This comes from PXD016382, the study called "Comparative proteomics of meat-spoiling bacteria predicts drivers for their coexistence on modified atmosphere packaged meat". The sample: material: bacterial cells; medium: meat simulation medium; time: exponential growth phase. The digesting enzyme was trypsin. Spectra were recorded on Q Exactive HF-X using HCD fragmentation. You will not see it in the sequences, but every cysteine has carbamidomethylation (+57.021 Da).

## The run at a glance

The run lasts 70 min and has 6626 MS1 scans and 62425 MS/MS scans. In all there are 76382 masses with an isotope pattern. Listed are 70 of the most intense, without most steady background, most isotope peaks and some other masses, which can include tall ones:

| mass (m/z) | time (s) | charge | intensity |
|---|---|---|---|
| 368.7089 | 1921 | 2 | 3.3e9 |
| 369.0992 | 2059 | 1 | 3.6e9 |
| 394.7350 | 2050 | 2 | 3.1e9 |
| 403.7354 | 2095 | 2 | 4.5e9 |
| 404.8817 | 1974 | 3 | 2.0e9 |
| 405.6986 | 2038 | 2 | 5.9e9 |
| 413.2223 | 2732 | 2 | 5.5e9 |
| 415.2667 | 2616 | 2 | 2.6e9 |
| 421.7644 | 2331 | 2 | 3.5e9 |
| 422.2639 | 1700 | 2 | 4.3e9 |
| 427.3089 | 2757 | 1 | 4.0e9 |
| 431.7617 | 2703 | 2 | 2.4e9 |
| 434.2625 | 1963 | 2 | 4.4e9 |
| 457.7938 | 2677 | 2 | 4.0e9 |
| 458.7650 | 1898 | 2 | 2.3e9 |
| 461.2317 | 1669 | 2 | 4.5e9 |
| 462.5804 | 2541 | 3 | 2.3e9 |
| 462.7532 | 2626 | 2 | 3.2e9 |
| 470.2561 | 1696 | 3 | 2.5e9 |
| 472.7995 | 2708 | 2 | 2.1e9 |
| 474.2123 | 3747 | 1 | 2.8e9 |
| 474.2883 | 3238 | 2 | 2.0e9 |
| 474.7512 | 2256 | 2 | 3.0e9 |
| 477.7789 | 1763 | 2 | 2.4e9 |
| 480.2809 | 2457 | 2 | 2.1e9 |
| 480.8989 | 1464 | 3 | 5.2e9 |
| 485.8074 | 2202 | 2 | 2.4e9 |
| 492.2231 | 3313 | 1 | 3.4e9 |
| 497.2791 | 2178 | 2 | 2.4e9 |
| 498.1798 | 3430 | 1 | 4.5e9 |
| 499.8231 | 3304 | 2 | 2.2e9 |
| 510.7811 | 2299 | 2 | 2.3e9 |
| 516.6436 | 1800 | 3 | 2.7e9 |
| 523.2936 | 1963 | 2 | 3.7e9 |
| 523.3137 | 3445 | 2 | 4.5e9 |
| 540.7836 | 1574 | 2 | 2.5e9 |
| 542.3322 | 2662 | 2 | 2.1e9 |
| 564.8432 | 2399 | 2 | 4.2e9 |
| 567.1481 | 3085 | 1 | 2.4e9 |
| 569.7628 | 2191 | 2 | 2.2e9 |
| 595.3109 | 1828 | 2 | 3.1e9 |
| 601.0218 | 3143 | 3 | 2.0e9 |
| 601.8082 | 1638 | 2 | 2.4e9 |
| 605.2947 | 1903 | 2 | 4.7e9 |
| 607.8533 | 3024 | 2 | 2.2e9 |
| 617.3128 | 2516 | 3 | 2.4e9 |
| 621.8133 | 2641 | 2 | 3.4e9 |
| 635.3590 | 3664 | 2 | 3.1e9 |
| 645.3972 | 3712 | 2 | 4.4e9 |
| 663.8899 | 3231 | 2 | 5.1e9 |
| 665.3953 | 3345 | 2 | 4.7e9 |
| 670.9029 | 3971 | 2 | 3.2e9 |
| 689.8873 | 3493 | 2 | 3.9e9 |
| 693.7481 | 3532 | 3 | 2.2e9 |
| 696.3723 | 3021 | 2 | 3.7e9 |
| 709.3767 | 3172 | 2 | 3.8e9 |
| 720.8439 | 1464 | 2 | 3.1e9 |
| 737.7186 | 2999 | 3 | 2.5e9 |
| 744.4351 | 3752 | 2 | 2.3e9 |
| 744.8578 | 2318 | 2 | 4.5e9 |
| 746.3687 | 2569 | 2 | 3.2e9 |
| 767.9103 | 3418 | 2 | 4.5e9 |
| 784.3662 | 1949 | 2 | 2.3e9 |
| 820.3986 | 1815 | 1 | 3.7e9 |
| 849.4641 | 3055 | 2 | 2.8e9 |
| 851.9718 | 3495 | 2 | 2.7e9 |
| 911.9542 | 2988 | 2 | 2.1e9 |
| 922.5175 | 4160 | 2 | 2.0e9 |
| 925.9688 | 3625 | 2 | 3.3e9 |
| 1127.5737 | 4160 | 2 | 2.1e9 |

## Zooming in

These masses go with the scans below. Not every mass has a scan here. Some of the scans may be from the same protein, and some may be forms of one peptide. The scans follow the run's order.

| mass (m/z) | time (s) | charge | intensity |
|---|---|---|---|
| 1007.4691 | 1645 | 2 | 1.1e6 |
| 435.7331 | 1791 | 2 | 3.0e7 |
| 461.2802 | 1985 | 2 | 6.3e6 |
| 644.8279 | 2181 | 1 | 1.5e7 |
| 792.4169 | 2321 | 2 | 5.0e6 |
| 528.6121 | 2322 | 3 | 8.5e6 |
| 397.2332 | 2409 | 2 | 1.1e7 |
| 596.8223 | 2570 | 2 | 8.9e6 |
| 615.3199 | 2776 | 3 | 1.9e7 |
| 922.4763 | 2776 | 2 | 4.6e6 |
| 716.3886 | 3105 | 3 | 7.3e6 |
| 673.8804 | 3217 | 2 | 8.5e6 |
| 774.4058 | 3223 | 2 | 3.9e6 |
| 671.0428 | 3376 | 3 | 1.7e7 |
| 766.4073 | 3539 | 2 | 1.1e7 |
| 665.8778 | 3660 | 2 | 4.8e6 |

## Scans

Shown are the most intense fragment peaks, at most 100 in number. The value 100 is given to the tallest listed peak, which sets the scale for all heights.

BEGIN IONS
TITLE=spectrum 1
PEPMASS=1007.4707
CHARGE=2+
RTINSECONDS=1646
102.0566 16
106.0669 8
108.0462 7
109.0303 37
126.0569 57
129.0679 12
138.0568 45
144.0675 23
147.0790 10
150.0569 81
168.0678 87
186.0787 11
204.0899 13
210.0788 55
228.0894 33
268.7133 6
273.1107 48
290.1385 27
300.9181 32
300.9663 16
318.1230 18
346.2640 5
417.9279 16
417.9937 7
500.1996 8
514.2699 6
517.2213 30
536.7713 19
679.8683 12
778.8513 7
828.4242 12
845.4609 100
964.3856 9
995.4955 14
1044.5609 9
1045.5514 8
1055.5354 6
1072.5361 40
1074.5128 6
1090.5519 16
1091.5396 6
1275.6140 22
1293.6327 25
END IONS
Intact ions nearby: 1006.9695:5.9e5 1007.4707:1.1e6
Fragment annotation: nothing assigned
Best candidate: unknown

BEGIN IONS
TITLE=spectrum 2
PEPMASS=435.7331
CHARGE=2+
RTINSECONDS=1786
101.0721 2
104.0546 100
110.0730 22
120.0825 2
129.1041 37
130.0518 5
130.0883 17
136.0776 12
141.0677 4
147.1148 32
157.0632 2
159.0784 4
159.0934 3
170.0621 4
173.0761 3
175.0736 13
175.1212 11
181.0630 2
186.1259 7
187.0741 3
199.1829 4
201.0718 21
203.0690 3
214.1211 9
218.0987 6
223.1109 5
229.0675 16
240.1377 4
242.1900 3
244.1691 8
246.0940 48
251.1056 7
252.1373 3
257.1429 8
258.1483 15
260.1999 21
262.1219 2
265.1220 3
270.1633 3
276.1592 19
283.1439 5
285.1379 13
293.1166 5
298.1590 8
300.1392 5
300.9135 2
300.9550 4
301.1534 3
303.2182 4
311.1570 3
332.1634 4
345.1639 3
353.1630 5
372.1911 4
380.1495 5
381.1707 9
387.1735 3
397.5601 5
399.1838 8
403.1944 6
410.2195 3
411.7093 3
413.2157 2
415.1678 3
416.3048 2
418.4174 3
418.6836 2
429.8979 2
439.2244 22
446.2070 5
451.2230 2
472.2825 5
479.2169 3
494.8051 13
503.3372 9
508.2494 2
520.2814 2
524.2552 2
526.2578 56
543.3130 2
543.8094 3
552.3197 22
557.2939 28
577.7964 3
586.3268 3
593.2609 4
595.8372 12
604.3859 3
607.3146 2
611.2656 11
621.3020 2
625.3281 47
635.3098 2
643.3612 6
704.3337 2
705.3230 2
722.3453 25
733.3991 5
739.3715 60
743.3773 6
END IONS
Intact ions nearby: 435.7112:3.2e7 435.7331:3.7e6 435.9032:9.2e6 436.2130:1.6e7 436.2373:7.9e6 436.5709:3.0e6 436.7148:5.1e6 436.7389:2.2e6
Fragment annotation:
ion	m/z
y1 +K	147.1148
y2 +L	260.1999
y4 +PD	472.2825
y5 +N	586.3268
y6 +F	733.3991
b2 +HF	285.1379
b3 +N	399.1838
b5 +PD	611.2656
y1-H2O	129.1041
y1-NH3	130.0883
y2-H2O	242.1900
b3-H2O	381.1707
a2	257.1429
immonium H	110.0730
immonium F	120.0825
Best candidate: HFNPDLK
Posterior probability: 0.99
Also possible: n/a
From: Sporulation initiation inhibitor protein Soj (RAK27_13055, A0AAW9K4C1)
Likely also present: MNVSYEK [z=2] - b2 246.0940, y2 276.1592, b3 345.1639, y3 439.2244, y4 526.2578, y5 625.3281, y6 739.3715

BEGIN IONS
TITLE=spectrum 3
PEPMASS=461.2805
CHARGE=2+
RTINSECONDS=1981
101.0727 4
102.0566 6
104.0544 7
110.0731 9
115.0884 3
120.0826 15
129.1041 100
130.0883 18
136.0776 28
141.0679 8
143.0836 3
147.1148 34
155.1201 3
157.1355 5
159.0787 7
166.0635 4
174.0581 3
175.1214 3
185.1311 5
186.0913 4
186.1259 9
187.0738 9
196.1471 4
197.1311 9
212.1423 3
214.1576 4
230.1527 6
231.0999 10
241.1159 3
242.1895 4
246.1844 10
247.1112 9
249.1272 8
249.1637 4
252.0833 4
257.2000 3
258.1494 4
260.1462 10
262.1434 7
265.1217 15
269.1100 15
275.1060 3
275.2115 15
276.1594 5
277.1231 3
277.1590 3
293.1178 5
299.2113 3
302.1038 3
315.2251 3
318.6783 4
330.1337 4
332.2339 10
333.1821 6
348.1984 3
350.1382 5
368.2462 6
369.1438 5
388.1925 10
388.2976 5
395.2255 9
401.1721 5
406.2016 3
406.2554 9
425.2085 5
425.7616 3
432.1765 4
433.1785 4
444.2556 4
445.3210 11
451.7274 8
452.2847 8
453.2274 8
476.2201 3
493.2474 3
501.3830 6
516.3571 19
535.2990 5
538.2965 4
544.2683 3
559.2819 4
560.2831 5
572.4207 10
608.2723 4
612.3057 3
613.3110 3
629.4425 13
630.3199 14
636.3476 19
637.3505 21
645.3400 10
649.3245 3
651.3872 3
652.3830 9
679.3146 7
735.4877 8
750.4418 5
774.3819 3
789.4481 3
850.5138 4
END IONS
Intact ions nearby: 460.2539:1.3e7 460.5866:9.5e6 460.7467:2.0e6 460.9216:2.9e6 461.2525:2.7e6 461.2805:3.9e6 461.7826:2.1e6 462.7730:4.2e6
Fragment annotation:
ion	m/z
y1 +K	147.1148
y2 +K	275.2115
y3 +L	388.2976
y4 +I	501.3830
y5 +A	572.4207
y6 +Y	735.4877
y6^2	368.2462
y7 +D	850.5138
y7^2	425.7616
b2 +AD	187.0738
b3 +Y	350.1382
y1-H2O	129.1041
y1-NH3	130.0883
y2-H2O	257.2000
a2	159.0787
immonium Y	136.0776
Best candidate: ADYAILKK
Posterior probability: 0.98
Also possible: n/a
From: ATP-binding protein (BN424_mp0032, A0A1Z5AYJ1)
Likely also present: TKVDDAITEMKK [z=3] - b2 230.1527, y3 406.2554, y4 535.2990, b5 559.2819, b6 630.3199, y5 636.3476

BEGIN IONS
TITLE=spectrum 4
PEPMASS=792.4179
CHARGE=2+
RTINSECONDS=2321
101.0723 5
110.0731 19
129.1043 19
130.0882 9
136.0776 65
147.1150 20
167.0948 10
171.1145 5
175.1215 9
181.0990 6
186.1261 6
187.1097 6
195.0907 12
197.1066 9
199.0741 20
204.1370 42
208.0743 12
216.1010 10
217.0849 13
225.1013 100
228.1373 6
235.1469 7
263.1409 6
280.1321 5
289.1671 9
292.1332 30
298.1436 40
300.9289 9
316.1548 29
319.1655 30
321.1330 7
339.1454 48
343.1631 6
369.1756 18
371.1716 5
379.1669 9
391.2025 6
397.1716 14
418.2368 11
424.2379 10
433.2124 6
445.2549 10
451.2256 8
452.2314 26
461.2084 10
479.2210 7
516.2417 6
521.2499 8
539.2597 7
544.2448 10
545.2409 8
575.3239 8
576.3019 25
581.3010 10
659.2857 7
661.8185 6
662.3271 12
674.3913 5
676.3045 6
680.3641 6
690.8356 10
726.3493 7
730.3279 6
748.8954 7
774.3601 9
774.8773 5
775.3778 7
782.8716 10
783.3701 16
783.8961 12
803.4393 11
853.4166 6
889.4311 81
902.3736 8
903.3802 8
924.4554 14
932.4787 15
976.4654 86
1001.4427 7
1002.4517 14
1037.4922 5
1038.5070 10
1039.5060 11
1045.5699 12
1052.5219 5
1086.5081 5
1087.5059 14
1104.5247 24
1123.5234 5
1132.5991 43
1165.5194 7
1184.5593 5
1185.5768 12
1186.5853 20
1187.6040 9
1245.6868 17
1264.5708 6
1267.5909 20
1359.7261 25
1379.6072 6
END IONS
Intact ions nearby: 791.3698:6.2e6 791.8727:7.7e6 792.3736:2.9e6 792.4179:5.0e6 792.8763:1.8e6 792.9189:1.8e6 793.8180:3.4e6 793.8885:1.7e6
Fragment annotation:
ion	m/z
y1 +K	147.1150
y5	575.3239
y6 +V	674.3913
y7 +E	803.4393
y8 +E	932.4787
y9 +L	1045.5699
y10 +S	1132.5991
y11 +I	1245.6868
y12 +N	1359.7261
y12^2	680.3641
y13^2 +H	748.8954
b2 +SH	225.1013
b3 +N	339.1454
b4 +I	452.2314
b5 +S	539.2597
b7^2 +LE	391.2025
y1-H2O	129.1043
y1-NH3	130.0882
b3-H2O	321.1330
b5-H2O	521.2499
a2	197.1066
a4	424.2379
precursor-NH3^2	783.8961
int(EVN)	343.1631
immonium H	110.0731
Best candidate: SHNISLEEVNNTVK
Posterior probability: 0.99
Also possible: n/a
From: Divalent metal cation transporter MntH (mntH, A0AAW9JWK5)
Likely also present: ESVYQSPTDMGVNR [z=2] - y1 175.1215, b2 217.0849, y2 289.1671, b3 316.1548, y4 445.2549, b4 479.2210, y5 576.3019, y8 889.4311, y9 976.4654, y10 1104.5247, y11 1267.5909

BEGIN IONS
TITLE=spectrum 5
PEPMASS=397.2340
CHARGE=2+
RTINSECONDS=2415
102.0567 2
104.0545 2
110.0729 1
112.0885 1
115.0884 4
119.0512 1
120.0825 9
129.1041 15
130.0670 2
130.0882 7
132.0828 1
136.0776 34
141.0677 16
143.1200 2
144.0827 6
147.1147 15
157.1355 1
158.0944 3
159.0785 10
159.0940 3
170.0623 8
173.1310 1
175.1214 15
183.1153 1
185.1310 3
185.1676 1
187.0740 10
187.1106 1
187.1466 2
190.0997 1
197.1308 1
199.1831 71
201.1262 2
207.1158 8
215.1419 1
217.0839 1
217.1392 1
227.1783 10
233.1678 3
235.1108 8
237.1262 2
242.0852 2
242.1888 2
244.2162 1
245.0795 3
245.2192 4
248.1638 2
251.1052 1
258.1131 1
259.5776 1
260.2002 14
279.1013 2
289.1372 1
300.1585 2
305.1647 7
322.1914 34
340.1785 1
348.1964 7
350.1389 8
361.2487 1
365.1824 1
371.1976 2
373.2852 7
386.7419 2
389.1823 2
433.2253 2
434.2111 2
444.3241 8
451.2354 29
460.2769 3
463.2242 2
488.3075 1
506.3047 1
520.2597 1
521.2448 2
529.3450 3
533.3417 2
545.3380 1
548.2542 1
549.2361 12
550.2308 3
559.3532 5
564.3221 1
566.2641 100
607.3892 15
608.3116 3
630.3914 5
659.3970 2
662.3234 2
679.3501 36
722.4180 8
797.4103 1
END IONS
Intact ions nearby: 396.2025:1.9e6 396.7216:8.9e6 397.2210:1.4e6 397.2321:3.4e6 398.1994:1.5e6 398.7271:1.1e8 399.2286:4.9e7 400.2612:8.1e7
Against scan 3, the neutral mass is about 128.09 Da lighter. Shared peaks include that scan's b2, b3 and y1. Moved by the same mass: scan 3's y3 to 260.2002 (y2 here), y4 to 373.2852 (y3 here), y5 to 444.3241 (y4 here), y6 to 607.3892 (y5 here), y7 to 722.4180 (y6 here).
Fragment annotation:
ion	m/z
y1 +K	147.1147
y2 +L	260.2002
y3 +I	373.2852
y4 +A	444.3241
y5 +Y	607.3892
y6 +D	722.4180
b2 +AD	187.0740
b3 +Y	350.1389
y1-H2O	129.1041
y1-NH3	130.0882
y2-H2O	242.1888
a2	159.0785
int(YAI)	348.1964
int(DYAI)	463.2242
immonium Y	136.0776
Best candidate: ADYAILK
Posterior probability: 0.90
Also possible: n/a
From: ATP-binding protein (BN424_mp0032, A0A1Z5AYJ1)

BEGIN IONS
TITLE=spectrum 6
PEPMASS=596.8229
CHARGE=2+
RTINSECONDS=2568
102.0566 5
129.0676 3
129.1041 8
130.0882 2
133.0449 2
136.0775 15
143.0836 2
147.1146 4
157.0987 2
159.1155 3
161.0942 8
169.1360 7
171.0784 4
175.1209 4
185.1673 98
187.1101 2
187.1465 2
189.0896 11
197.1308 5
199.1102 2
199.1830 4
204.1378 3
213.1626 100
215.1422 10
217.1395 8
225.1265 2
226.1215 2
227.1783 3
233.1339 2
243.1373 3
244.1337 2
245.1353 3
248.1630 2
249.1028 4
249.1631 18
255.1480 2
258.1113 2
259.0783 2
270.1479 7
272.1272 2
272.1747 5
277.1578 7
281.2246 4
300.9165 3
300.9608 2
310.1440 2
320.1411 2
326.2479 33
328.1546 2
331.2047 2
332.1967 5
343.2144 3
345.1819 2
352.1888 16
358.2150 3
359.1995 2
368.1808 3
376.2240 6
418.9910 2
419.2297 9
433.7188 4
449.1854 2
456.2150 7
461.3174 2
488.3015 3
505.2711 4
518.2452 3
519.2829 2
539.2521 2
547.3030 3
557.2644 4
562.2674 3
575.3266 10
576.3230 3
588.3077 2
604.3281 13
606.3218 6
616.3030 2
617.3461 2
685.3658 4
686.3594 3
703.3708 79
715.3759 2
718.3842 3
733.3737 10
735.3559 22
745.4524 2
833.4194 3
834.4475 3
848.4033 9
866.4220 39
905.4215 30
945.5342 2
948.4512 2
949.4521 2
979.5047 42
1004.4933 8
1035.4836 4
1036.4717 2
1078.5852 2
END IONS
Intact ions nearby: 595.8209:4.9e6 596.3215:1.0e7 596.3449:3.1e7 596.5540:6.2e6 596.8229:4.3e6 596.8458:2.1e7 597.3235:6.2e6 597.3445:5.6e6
Fragment annotation:
ion	m/z
y1 +K	147.1146
y2 +G	204.1378
y4 +GA	332.1967
y5 +S	419.2297
y7 +GV	575.3266
y8 +C	735.3559
y8^2	368.1808
b2 +VI	213.1626
b3 +L	326.2479
y1-H2O	129.1041
y1-NH3	130.0882
y2-NH3	187.1101
a2	185.1673
int(GVS-H2O)	226.1215
int(GVS)	244.1337
immonium C(cam)	133.0449
Best candidate: VILMCGVSGAGK selected as M+1
Posterior probability: 0.99
Also possible: n/a
From: ATP-binding protein (BN424_mp0032, A0A1Z5AYJ1)

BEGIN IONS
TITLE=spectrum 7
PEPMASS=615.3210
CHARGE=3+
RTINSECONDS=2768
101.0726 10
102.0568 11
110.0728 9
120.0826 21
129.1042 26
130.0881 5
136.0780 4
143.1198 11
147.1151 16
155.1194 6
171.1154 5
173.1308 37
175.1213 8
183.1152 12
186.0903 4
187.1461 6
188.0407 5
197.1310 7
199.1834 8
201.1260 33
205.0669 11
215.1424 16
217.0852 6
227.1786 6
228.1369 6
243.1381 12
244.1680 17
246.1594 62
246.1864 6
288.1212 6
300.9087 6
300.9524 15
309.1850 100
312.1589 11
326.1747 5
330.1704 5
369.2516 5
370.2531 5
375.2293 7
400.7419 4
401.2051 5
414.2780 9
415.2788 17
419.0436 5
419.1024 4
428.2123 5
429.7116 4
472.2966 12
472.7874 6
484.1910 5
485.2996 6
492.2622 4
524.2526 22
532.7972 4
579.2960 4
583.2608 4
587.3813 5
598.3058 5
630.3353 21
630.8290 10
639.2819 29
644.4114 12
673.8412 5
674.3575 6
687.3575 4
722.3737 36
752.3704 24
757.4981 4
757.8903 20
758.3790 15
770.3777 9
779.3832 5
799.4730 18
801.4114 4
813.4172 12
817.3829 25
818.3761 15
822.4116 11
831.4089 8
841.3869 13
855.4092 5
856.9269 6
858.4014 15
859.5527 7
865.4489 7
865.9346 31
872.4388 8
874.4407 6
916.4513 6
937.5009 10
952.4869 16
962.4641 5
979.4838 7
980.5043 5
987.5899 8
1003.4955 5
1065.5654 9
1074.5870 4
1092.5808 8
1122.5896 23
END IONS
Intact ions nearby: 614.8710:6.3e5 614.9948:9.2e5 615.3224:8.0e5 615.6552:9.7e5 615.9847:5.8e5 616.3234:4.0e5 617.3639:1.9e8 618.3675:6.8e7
Fragment annotation:
ion	m/z
y1 +R	175.1213
y2 +A	246.1594
y4 +YD	524.2526
y5 +D	639.2819
y6 +I	752.3704
y7 +I	865.4489
y8 +S	952.4869
y9 +L	1065.5654
y10 +G	1122.5896
y11^2 +H	630.3353
y12^2 +S	673.8412
y13^2 +P	722.3737
y14^2 +A	757.8903
y15^2 +E	822.4116
y16^2 +S	865.9346
b2 +LS	201.1260
b3 +E	330.1704
b4 +A	401.2051
b8	779.3832
b10 +LS	979.4838
b11 +I	1092.5808
y15-H2O^2	813.4172
y16-H2O^2	856.9269
b2-H2O	183.1152
b3-H2O	312.1589
b9-H2O	874.4407
b11-H2O	1074.5870
a2	173.1308
int(SEA)	288.1212
int(PSHGL)	492.2622
int(PSHGLS)	579.2960
immonium E	102.0568
immonium H	110.0728
immonium Y	136.0780
Best candidate: LSEAPSHGLSIIDYDAR
Posterior probability: 0.99
Also possible: n/a
From: Sporulation initiation inhibitor protein Soj (RAK27_13055, A0AAW9K4C1)
Likely also present: TREDISDVQPDLVLDK [z=3] - y1 147.1151, y3 375.2293, y5 587.3813, b7 817.3829, b8 916.4513

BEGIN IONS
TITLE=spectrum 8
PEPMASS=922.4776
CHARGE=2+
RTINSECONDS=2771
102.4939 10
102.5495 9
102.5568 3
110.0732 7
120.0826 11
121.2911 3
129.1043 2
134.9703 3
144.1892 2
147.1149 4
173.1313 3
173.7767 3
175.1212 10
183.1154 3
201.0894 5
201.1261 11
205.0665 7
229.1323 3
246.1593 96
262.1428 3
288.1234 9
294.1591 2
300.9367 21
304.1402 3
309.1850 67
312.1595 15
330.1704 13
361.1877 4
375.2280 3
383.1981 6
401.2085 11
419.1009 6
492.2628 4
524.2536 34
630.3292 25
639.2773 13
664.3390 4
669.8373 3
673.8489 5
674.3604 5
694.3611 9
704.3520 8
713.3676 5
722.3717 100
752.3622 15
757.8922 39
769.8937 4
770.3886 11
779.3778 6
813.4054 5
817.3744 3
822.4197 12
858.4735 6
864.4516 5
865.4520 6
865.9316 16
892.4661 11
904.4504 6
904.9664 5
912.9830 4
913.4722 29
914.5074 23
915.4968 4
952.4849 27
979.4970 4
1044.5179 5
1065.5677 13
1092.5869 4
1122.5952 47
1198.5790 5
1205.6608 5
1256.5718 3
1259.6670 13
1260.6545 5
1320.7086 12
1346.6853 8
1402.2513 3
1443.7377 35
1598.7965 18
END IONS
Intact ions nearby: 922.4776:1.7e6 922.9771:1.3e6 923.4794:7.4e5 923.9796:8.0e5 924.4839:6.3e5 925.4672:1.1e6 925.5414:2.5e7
The same neutral mass as scan 7, at another charge and at about the same time. Shared peaks include scan 7's y9, y10, y11^2, y12^2, y13^2, y14^2, y15^2 and y16^2.
Fragment annotation:
ion	m/z
y1 +R	175.1212
y2 +A	246.1593
y3 +D	361.1877
y4 +Y	524.2536
y5 +D	639.2773
y6 +I	752.3622
y7 +I	865.4520
y8 +S	952.4849
y9 +L	1065.5677
y10 +G	1122.5952
y11^2 +H	630.3292
y12 +S	1346.6853
y12^2	673.8489
y13 +P	1443.7377
y13^2	722.3717
y14^2 +A	757.8922
y15^2 +E	822.4197
y16^2 +S	865.9316
b2 +LS	201.1261
b3 +E	330.1704
b4 +A	401.2085
b8	779.3778
b9 +L	892.4661
b10 +S	979.4970
b11 +I	1092.5869
b12 +I	1205.6608
b13 +D	1320.7086
b15 +YD	1598.7965
y2-NH3	229.1323
y13-H2O^2	713.3676
y15-H2O^2	813.4054
b2-H2O	183.1154
b3-H2O	312.1595
b4-H2O	383.1981
b7-H2O	704.3520
a2	173.1313
precursor-H2O^2	913.4722
int(EA)	201.0894
int(SEA)	288.1234
int(PSHGL)	492.2628
immonium H	110.0732
Best candidate: LSEAPSHGLSIIDYDAR
Posterior probability: 0.99
Also possible: n/a
From: Sporulation initiation inhibitor protein Soj (RAK27_13055, A0AAW9K4C1)

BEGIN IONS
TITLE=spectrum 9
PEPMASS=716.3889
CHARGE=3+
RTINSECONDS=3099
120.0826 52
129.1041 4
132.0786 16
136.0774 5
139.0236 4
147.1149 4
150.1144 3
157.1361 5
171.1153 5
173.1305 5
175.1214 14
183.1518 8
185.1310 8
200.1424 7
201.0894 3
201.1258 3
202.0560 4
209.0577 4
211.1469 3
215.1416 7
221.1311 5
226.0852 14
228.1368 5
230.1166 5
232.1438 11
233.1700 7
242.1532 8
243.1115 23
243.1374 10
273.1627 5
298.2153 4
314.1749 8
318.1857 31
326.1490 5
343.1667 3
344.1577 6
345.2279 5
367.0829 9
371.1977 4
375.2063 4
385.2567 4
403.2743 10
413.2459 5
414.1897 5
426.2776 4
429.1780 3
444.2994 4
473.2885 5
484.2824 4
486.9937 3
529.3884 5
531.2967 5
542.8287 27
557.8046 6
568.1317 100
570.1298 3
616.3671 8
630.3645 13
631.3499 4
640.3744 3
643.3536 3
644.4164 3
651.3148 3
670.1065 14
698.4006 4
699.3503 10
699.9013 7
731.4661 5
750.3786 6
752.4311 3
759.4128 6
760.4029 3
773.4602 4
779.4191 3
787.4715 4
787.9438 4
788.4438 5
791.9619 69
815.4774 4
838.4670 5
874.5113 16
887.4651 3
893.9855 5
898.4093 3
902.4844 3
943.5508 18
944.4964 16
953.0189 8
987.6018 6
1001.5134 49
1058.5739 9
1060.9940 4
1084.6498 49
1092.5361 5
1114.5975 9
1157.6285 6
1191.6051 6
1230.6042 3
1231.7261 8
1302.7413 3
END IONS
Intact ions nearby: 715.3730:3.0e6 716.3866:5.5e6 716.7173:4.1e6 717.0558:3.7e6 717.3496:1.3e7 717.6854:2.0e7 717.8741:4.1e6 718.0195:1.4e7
Fragment annotation:
ion	m/z
y1 +R	175.1214
y4 +ILK	529.3884
y5 +D	644.4164
y6 +E	773.4602
y7 +T	874.5113
y8 +I	987.6018
y9 +P	1084.6498
y9^2	542.8287
y10 +F	1231.7261
y10^2	616.3671
y14^2	787.9438
y15^2 +T	838.4670
y17^2 +TQ	953.0189
b2 +NQ	243.1115
b3 +T	344.1577
y3-NH3^2	200.1424
y14-NH3^2	779.4191
y16-NH3^2	893.9855
y17-NH3^2	944.4964
b2-NH3	226.0852
b3-H2O	326.1490
b9-H2O	898.4093
immonium F	120.0826
y14^2 M+1	788.4438
Best candidate: NQTQTANSAFPITEDILKR
Posterior probability: 0.90
Also possible: n/a
From: ATP-binding protein (BN424_mp0032, A0A1Z5AYJ1)
Likely also present: LGFIGGQEGEVIGR [z=2] - b2 171.1153, y2 232.1438, b3 318.1857, y3 345.2279, y4 444.2994, y6 630.3645, y7 759.4128, y8 887.4651, y10 1001.5134, y11 1114.5975

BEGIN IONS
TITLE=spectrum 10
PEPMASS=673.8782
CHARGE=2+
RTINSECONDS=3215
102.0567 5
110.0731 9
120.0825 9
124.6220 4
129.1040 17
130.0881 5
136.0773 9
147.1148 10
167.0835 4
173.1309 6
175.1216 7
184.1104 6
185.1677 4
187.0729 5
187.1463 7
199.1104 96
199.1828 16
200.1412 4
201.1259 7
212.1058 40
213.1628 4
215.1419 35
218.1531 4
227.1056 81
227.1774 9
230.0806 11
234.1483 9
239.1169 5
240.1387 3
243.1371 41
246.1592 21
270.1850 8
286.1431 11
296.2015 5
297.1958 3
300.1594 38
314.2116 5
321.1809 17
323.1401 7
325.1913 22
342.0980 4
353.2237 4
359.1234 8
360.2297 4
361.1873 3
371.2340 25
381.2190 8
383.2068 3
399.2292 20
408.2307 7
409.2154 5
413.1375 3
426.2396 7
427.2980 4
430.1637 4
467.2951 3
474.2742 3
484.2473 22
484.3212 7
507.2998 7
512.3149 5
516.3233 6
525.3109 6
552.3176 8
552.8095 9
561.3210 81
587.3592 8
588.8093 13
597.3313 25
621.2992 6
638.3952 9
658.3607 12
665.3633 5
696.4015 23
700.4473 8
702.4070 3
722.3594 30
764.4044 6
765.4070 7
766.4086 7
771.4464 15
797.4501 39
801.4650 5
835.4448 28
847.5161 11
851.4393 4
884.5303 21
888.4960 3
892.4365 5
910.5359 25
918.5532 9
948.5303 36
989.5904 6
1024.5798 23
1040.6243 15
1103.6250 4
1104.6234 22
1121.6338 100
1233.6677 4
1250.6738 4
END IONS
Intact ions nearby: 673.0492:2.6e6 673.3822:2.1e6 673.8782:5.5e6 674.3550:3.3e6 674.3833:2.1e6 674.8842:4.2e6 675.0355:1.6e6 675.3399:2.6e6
Fragment annotation:
ion	m/z
y1 +R	175.1216
y2 +A	246.1592
y3 +D	361.1873
y4 +L	474.2742
y6 +TM[Oxidation]	722.3594
y7 +L	835.4448
y8 +L	948.5303
y10 +GV	1104.6234
y10^2	552.8095
y11 +E	1233.6677
b2 +IE	243.1371
b3 +G	300.1594
b4 +V	399.2292
b5 +L	512.3149
y6-CH4SO	658.3607
y7-CH4SO	771.4464
y8-CH4SO	884.5303
y10-CH4SO	1040.6243
b4-H2O	381.2190
a2	215.1419
a4	371.2340
a5	484.3212
precursor-NH3^2	665.3633
int(GVL)	270.1850
int(EGV)	286.1431
int(VLLT)	427.2980
immonium E	102.0567
Best candidate: IEGVLLTM[Oxidation]LDAR
Posterior probability: 0.99
Also possible: n/a
From: Sporulation initiation inhibitor protein Soj (RAK27_13055, A0AAW9K4C1)
Likely also present: DNEAAFLAGVAAAK [z=2] - y1 147.1148, y2 218.1531, b2 230.0806, b3 359.1234, y4 360.2297, b4 430.1637, y6 516.3233, y7 587.3592, y8 700.4473, y9 847.5161, y10 918.5532, y11 989.5904

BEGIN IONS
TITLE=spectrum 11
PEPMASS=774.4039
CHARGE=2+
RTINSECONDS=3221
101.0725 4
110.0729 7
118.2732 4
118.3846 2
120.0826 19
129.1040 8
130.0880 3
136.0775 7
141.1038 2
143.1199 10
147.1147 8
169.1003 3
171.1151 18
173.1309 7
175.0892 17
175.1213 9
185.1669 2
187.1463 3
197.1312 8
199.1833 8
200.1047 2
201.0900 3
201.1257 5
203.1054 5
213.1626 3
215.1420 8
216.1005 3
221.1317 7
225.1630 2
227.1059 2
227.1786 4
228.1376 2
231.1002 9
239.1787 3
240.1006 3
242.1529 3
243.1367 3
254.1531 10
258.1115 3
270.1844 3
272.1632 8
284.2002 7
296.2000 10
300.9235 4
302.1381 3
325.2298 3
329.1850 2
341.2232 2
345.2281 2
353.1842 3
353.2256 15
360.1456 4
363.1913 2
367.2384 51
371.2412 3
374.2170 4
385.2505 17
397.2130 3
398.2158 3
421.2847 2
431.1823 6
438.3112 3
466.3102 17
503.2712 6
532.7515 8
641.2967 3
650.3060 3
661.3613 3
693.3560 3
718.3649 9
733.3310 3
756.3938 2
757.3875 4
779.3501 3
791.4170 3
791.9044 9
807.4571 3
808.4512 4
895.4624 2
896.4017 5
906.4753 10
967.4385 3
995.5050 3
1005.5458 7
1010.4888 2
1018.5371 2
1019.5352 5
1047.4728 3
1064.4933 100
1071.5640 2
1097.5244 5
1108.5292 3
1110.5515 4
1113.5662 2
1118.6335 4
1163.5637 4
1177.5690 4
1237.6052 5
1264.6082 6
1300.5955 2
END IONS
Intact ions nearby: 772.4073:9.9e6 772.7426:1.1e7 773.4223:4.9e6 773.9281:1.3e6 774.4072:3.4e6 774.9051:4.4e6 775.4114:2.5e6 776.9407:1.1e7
Fragment annotation:
ion	m/z
y1 +K	147.1147
y4 +PQM	503.2712
y5 +M[Oxidation]	650.3060
y6 +E	779.3501
y10	1177.5690
b2 +GI	171.1151
b3 +T	272.1632
y1-H2O	129.1040
y1-NH3	130.0880
y10-CH4SO	1113.5662
b3-H2O	254.1531
b4-H2O	353.2256
a2	143.1199
immonium Q	101.0725
Best candidate: GITVGDLIEM[Oxidation]PQMK
Posterior probability: 0.90
Also possible: n/a
From: VOC family protein (RAK27_02915, A0AAW9JVU3)

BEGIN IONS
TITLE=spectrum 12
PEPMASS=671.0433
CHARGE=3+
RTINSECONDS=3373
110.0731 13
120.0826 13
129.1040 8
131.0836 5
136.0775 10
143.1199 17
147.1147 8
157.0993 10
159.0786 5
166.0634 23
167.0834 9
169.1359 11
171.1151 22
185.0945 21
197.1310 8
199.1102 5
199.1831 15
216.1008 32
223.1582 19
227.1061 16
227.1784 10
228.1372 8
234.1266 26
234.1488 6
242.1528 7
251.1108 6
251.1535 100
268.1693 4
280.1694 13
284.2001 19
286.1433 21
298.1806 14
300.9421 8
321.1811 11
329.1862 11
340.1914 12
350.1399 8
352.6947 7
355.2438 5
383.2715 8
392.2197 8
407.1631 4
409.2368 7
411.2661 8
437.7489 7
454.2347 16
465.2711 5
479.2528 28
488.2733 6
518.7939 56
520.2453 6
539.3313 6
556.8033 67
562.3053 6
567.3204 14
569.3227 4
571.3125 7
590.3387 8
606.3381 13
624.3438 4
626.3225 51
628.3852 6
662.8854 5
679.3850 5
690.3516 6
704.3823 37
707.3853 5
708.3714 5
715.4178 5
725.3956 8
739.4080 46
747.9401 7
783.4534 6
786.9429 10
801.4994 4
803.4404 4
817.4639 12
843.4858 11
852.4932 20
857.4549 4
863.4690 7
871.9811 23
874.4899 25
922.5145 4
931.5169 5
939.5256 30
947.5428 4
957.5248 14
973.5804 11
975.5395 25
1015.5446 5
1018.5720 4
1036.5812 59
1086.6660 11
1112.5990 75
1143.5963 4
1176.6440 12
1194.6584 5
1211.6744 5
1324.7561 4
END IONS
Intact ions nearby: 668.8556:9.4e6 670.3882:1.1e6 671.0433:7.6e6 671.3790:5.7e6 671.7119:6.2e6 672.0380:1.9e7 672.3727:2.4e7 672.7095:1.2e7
Fragment annotation:
ion	m/z
y1 +K	147.1147
y2 +S	234.1488
y3 +S	321.1811
y4 +A	392.2197
y5 +S	479.2528
y6 +F	626.3225
y7 +L	739.4080
y8 +I	852.4932
y9 +S	939.5256
y10 +P	1036.5812
y10^2	518.7939
y11^2 +T	569.3227
y12 +G	1194.6584
b2 +LH	251.1535
b5 +PEL	590.3387
b6 +N	704.3823
b6^2	352.6947
b7 +L	817.4639
b7^2	409.2368
b8 +G	874.4899
b8^2	437.7489
b9 +T	975.5395
b9^2	488.2733
y1-H2O	129.1040
y10-H2O	1018.5720
y12-H2O	1176.6440
y17-H2O^2	871.9811
b8-NH3	857.4549
b9-H2O	957.5248
b11-H2O^2	571.3125
a2	223.1582
a9	947.5428
int(GT-CO)	131.0836
int(PS-CO)	157.0993
int(GT)	159.0786
int(PS-H2O)	167.0834
int(PS)	185.0945
int(TP)	199.1102
int(IL-CO)	199.1831
int(PE)	227.1061
int(IL)	227.1784
int(LN)	228.1372
int(PSI-H2O)	280.1694
int(PSI)	298.1806
int(PEL)	340.1914
int(PSIL)	411.2661
int(PELN)	454.2347
int(PELNL)	567.3204
int(PELNLG)	624.3438
immonium H	110.0731
immonium F	120.0826
Best candidate: LHPELNLGTPSILFSASSK
Posterior probability: 0.99
Also possible: n/a
From: VOC family protein (RAK27_02915, A0AAW9JVU3)
Likely also present: VADYAGILVPGGWSPDKLR [z=3] - b2 171.1151, b3 286.1433, b5 520.2453, y5 628.3852, b7 690.3516, y6 715.4178, b8 803.4404, y9 1015.5446, y10 1112.5990, y11 1211.6744, y12 1324.7561

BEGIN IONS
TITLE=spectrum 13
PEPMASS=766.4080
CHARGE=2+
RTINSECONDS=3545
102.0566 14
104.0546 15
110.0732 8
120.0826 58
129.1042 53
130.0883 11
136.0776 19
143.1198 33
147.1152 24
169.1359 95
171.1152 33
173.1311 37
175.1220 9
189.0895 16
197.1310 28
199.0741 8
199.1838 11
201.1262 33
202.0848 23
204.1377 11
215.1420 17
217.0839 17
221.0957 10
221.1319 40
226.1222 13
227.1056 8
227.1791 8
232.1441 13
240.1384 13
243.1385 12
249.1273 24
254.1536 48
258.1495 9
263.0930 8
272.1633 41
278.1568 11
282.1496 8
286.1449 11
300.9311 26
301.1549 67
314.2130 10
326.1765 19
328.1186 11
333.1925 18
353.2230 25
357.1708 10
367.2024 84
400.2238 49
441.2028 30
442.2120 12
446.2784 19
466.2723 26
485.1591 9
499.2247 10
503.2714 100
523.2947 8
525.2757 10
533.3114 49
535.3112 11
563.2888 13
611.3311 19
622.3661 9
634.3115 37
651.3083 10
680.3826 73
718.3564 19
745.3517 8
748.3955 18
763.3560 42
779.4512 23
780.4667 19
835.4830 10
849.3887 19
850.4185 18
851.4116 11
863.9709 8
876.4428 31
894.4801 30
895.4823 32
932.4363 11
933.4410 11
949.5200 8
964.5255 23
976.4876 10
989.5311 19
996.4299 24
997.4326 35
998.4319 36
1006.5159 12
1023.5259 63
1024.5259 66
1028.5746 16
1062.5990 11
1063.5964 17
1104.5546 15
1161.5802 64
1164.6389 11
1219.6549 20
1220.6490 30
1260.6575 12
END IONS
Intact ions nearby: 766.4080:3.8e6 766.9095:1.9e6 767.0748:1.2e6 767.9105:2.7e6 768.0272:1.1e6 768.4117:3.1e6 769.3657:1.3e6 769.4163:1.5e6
Relative to scan 11, this peptide measures about 15.99 Da lighter. Recurring here: that scan's b2, b3, y1 and y4. Shifted by that mass: that scan's y5 to 634.3115, y6 to 763.3560, y10 to 1161.5802.
Fragment annotation:
ion	m/z
y1 +K	147.1152
y2 +M	278.1568
y4 +PQ	503.2714
y5 +M	634.3115
y6 +E	763.3560
y7 +I	876.4428
y8 +L	989.5311
y9 +D	1104.5546
y10 +G	1161.5802
y11 +V	1260.6575
b2 +GI	171.1152
b3 +T	272.1633
y1-H2O	129.1042
y1-NH3	130.0883
y6-H2O	745.3517
b3-H2O	254.1536
b4-H2O	353.2230
b6-H2O	525.2757
a2	143.1198
int(TVG-H2O)	240.1384
int(TVG)	258.1495
int(GDL)	286.1449
int(ITV)	314.2130
immonium E	102.0566
immonium M	104.0546
Best candidate: GITVGDLIEMPQMK
Posterior probability: 0.99
Also possible: n/a
From: VOC family protein (RAK27_02915, A0AAW9JVU3)

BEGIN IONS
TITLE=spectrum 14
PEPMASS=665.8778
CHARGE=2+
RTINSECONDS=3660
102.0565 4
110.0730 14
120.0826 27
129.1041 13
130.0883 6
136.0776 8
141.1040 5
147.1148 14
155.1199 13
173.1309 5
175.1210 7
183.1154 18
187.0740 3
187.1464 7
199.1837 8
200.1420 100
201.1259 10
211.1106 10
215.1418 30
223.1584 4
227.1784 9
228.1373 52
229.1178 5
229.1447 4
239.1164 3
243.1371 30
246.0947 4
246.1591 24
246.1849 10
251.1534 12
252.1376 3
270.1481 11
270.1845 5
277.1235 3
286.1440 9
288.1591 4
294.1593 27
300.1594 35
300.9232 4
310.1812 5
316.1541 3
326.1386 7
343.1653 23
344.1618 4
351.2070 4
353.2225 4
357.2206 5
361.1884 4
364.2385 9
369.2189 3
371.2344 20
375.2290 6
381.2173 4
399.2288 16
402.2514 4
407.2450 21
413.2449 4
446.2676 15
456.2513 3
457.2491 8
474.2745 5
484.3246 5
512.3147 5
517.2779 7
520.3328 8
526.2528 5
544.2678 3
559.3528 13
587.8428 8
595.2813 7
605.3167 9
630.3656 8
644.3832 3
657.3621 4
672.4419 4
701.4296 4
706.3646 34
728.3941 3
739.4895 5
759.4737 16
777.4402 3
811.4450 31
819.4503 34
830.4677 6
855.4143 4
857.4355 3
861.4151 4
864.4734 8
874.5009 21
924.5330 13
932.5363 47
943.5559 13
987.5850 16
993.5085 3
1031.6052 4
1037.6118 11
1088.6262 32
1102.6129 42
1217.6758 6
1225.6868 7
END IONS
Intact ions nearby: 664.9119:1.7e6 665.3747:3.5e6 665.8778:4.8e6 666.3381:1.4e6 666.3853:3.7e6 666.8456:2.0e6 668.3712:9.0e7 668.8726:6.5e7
Against scan 10, this peptide measures about 16.00 Da lighter. Recurring here: scan 10's b2, b3, b4, b5, y1, y2, y3 and y4. Moved by the same mass: that scan's y6 to 706.3646, y7 to 819.4503, y8 to 932.5363, y10 to 1088.6262, y11 to 1217.6758.
Fragment annotation:
ion	m/z
y1 +R	175.1210
y2 +A	246.1591
y3 +D	361.1884
y4 +L	474.2745
y5 +M	605.3167
y6 +T	706.3646
y7 +L	819.4503
y8 +L	932.5363
y9 +V	1031.6052
y10 +G	1088.6262
y11 +E	1217.6758
b2 +IE	243.1371
b3 +G	300.1594
b4 +V	399.2288
b5 +L	512.3147
y3-NH3	344.1618
y4-NH3	457.2491
b4-H2O	381.2173
a2	215.1418
a4	371.2344
int(GVL)	270.1845
int(EGV)	286.1440
immonium E	102.0565
Best candidate: IEGVLLTMLDAR
Posterior probability: 0.90
Also possible: n/a
From: Sporulation initiation inhibitor protein Soj (RAK27_13055, A0AAW9K4C1)
Likely also present: NLDLDSIIAEVK [z=2] - y1 147.1148, b2 228.1373, y2 246.1849, b3 343.1653, y3 375.2290, y4 446.2676, b4 456.2513, y5 559.3528, y6 672.4419, y7 759.4737, y8 874.5009, y9 987.5850, y10 1102.6129

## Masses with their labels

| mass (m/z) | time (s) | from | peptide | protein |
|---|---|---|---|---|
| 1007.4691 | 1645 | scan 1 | unknown | - |
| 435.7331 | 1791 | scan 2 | HFNPDLK | Sporulation initiation inhibitor protein Soj (A0AAW9K4C1) |
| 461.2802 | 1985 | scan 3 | ADYAILKK | ATP-binding protein (A0A1Z5AYJ1) |
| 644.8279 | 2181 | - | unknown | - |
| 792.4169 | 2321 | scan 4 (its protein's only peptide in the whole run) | SHNISLEEVNNTVK | mntH (rests on one peptide) |
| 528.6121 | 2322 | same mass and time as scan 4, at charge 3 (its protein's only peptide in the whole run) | SHNISLEEVNNTVK | mntH (rests on one peptide) |
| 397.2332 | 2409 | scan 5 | ADYAILK | ATP-binding protein (A0A1Z5AYJ1) |
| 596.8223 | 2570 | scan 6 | VILMCGVSGAGK selected as M+1 | ATP-binding protein (A0A1Z5AYJ1) |
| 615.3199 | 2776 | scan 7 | LSEAPSHGLSIIDYDAR | Sporulation initiation inhibitor protein Soj (A0AAW9K4C1) |
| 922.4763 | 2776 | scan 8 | LSEAPSHGLSIIDYDAR | Sporulation initiation inhibitor protein Soj (A0AAW9K4C1) |
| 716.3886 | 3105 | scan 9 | NQTQTANSAFPITEDILKR | ATP-binding protein (A0A1Z5AYJ1) |
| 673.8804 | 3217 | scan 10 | IEGVLLTM[Oxidation]LDAR | Sporulation initiation inhibitor protein Soj (A0AAW9K4C1) |
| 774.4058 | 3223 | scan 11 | GITVGDLIEM[Oxidation]PQMK | VOC family protein (A0AAW9JVU3) |
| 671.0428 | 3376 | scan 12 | LHPELNLGTPSILFSASSK | VOC family protein (A0AAW9JVU3) |
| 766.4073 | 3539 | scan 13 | GITVGDLIEMPQMK | VOC family protein (A0AAW9JVU3) |
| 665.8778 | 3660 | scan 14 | IEGVLLTMLDAR | Sporulation initiation inhibitor protein Soj (A0AAW9K4C1) |

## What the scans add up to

- Scans 2, 7, 8, 10 and 14: 3 peptides of Sporulation initiation inhibitor protein Soj (RAK27_13055, A0AAW9K4C1). These scans cover residues 171-189 and 219-235 of its 254 residues.
- Scans 3, 5, 6 and 9: 4 peptides of ATP-binding protein (BN424_mp0032, A0A1Z5AYJ1). These scans cover residues 4-15, 110-117 and 123-141 of its 160 residues.
- Scans 11, 12 and 13: 2 peptides of VOC family protein (RAK27_02915, A0AAW9JVU3). These scans cover residues 66-84 and 96-109 of its 126 residues.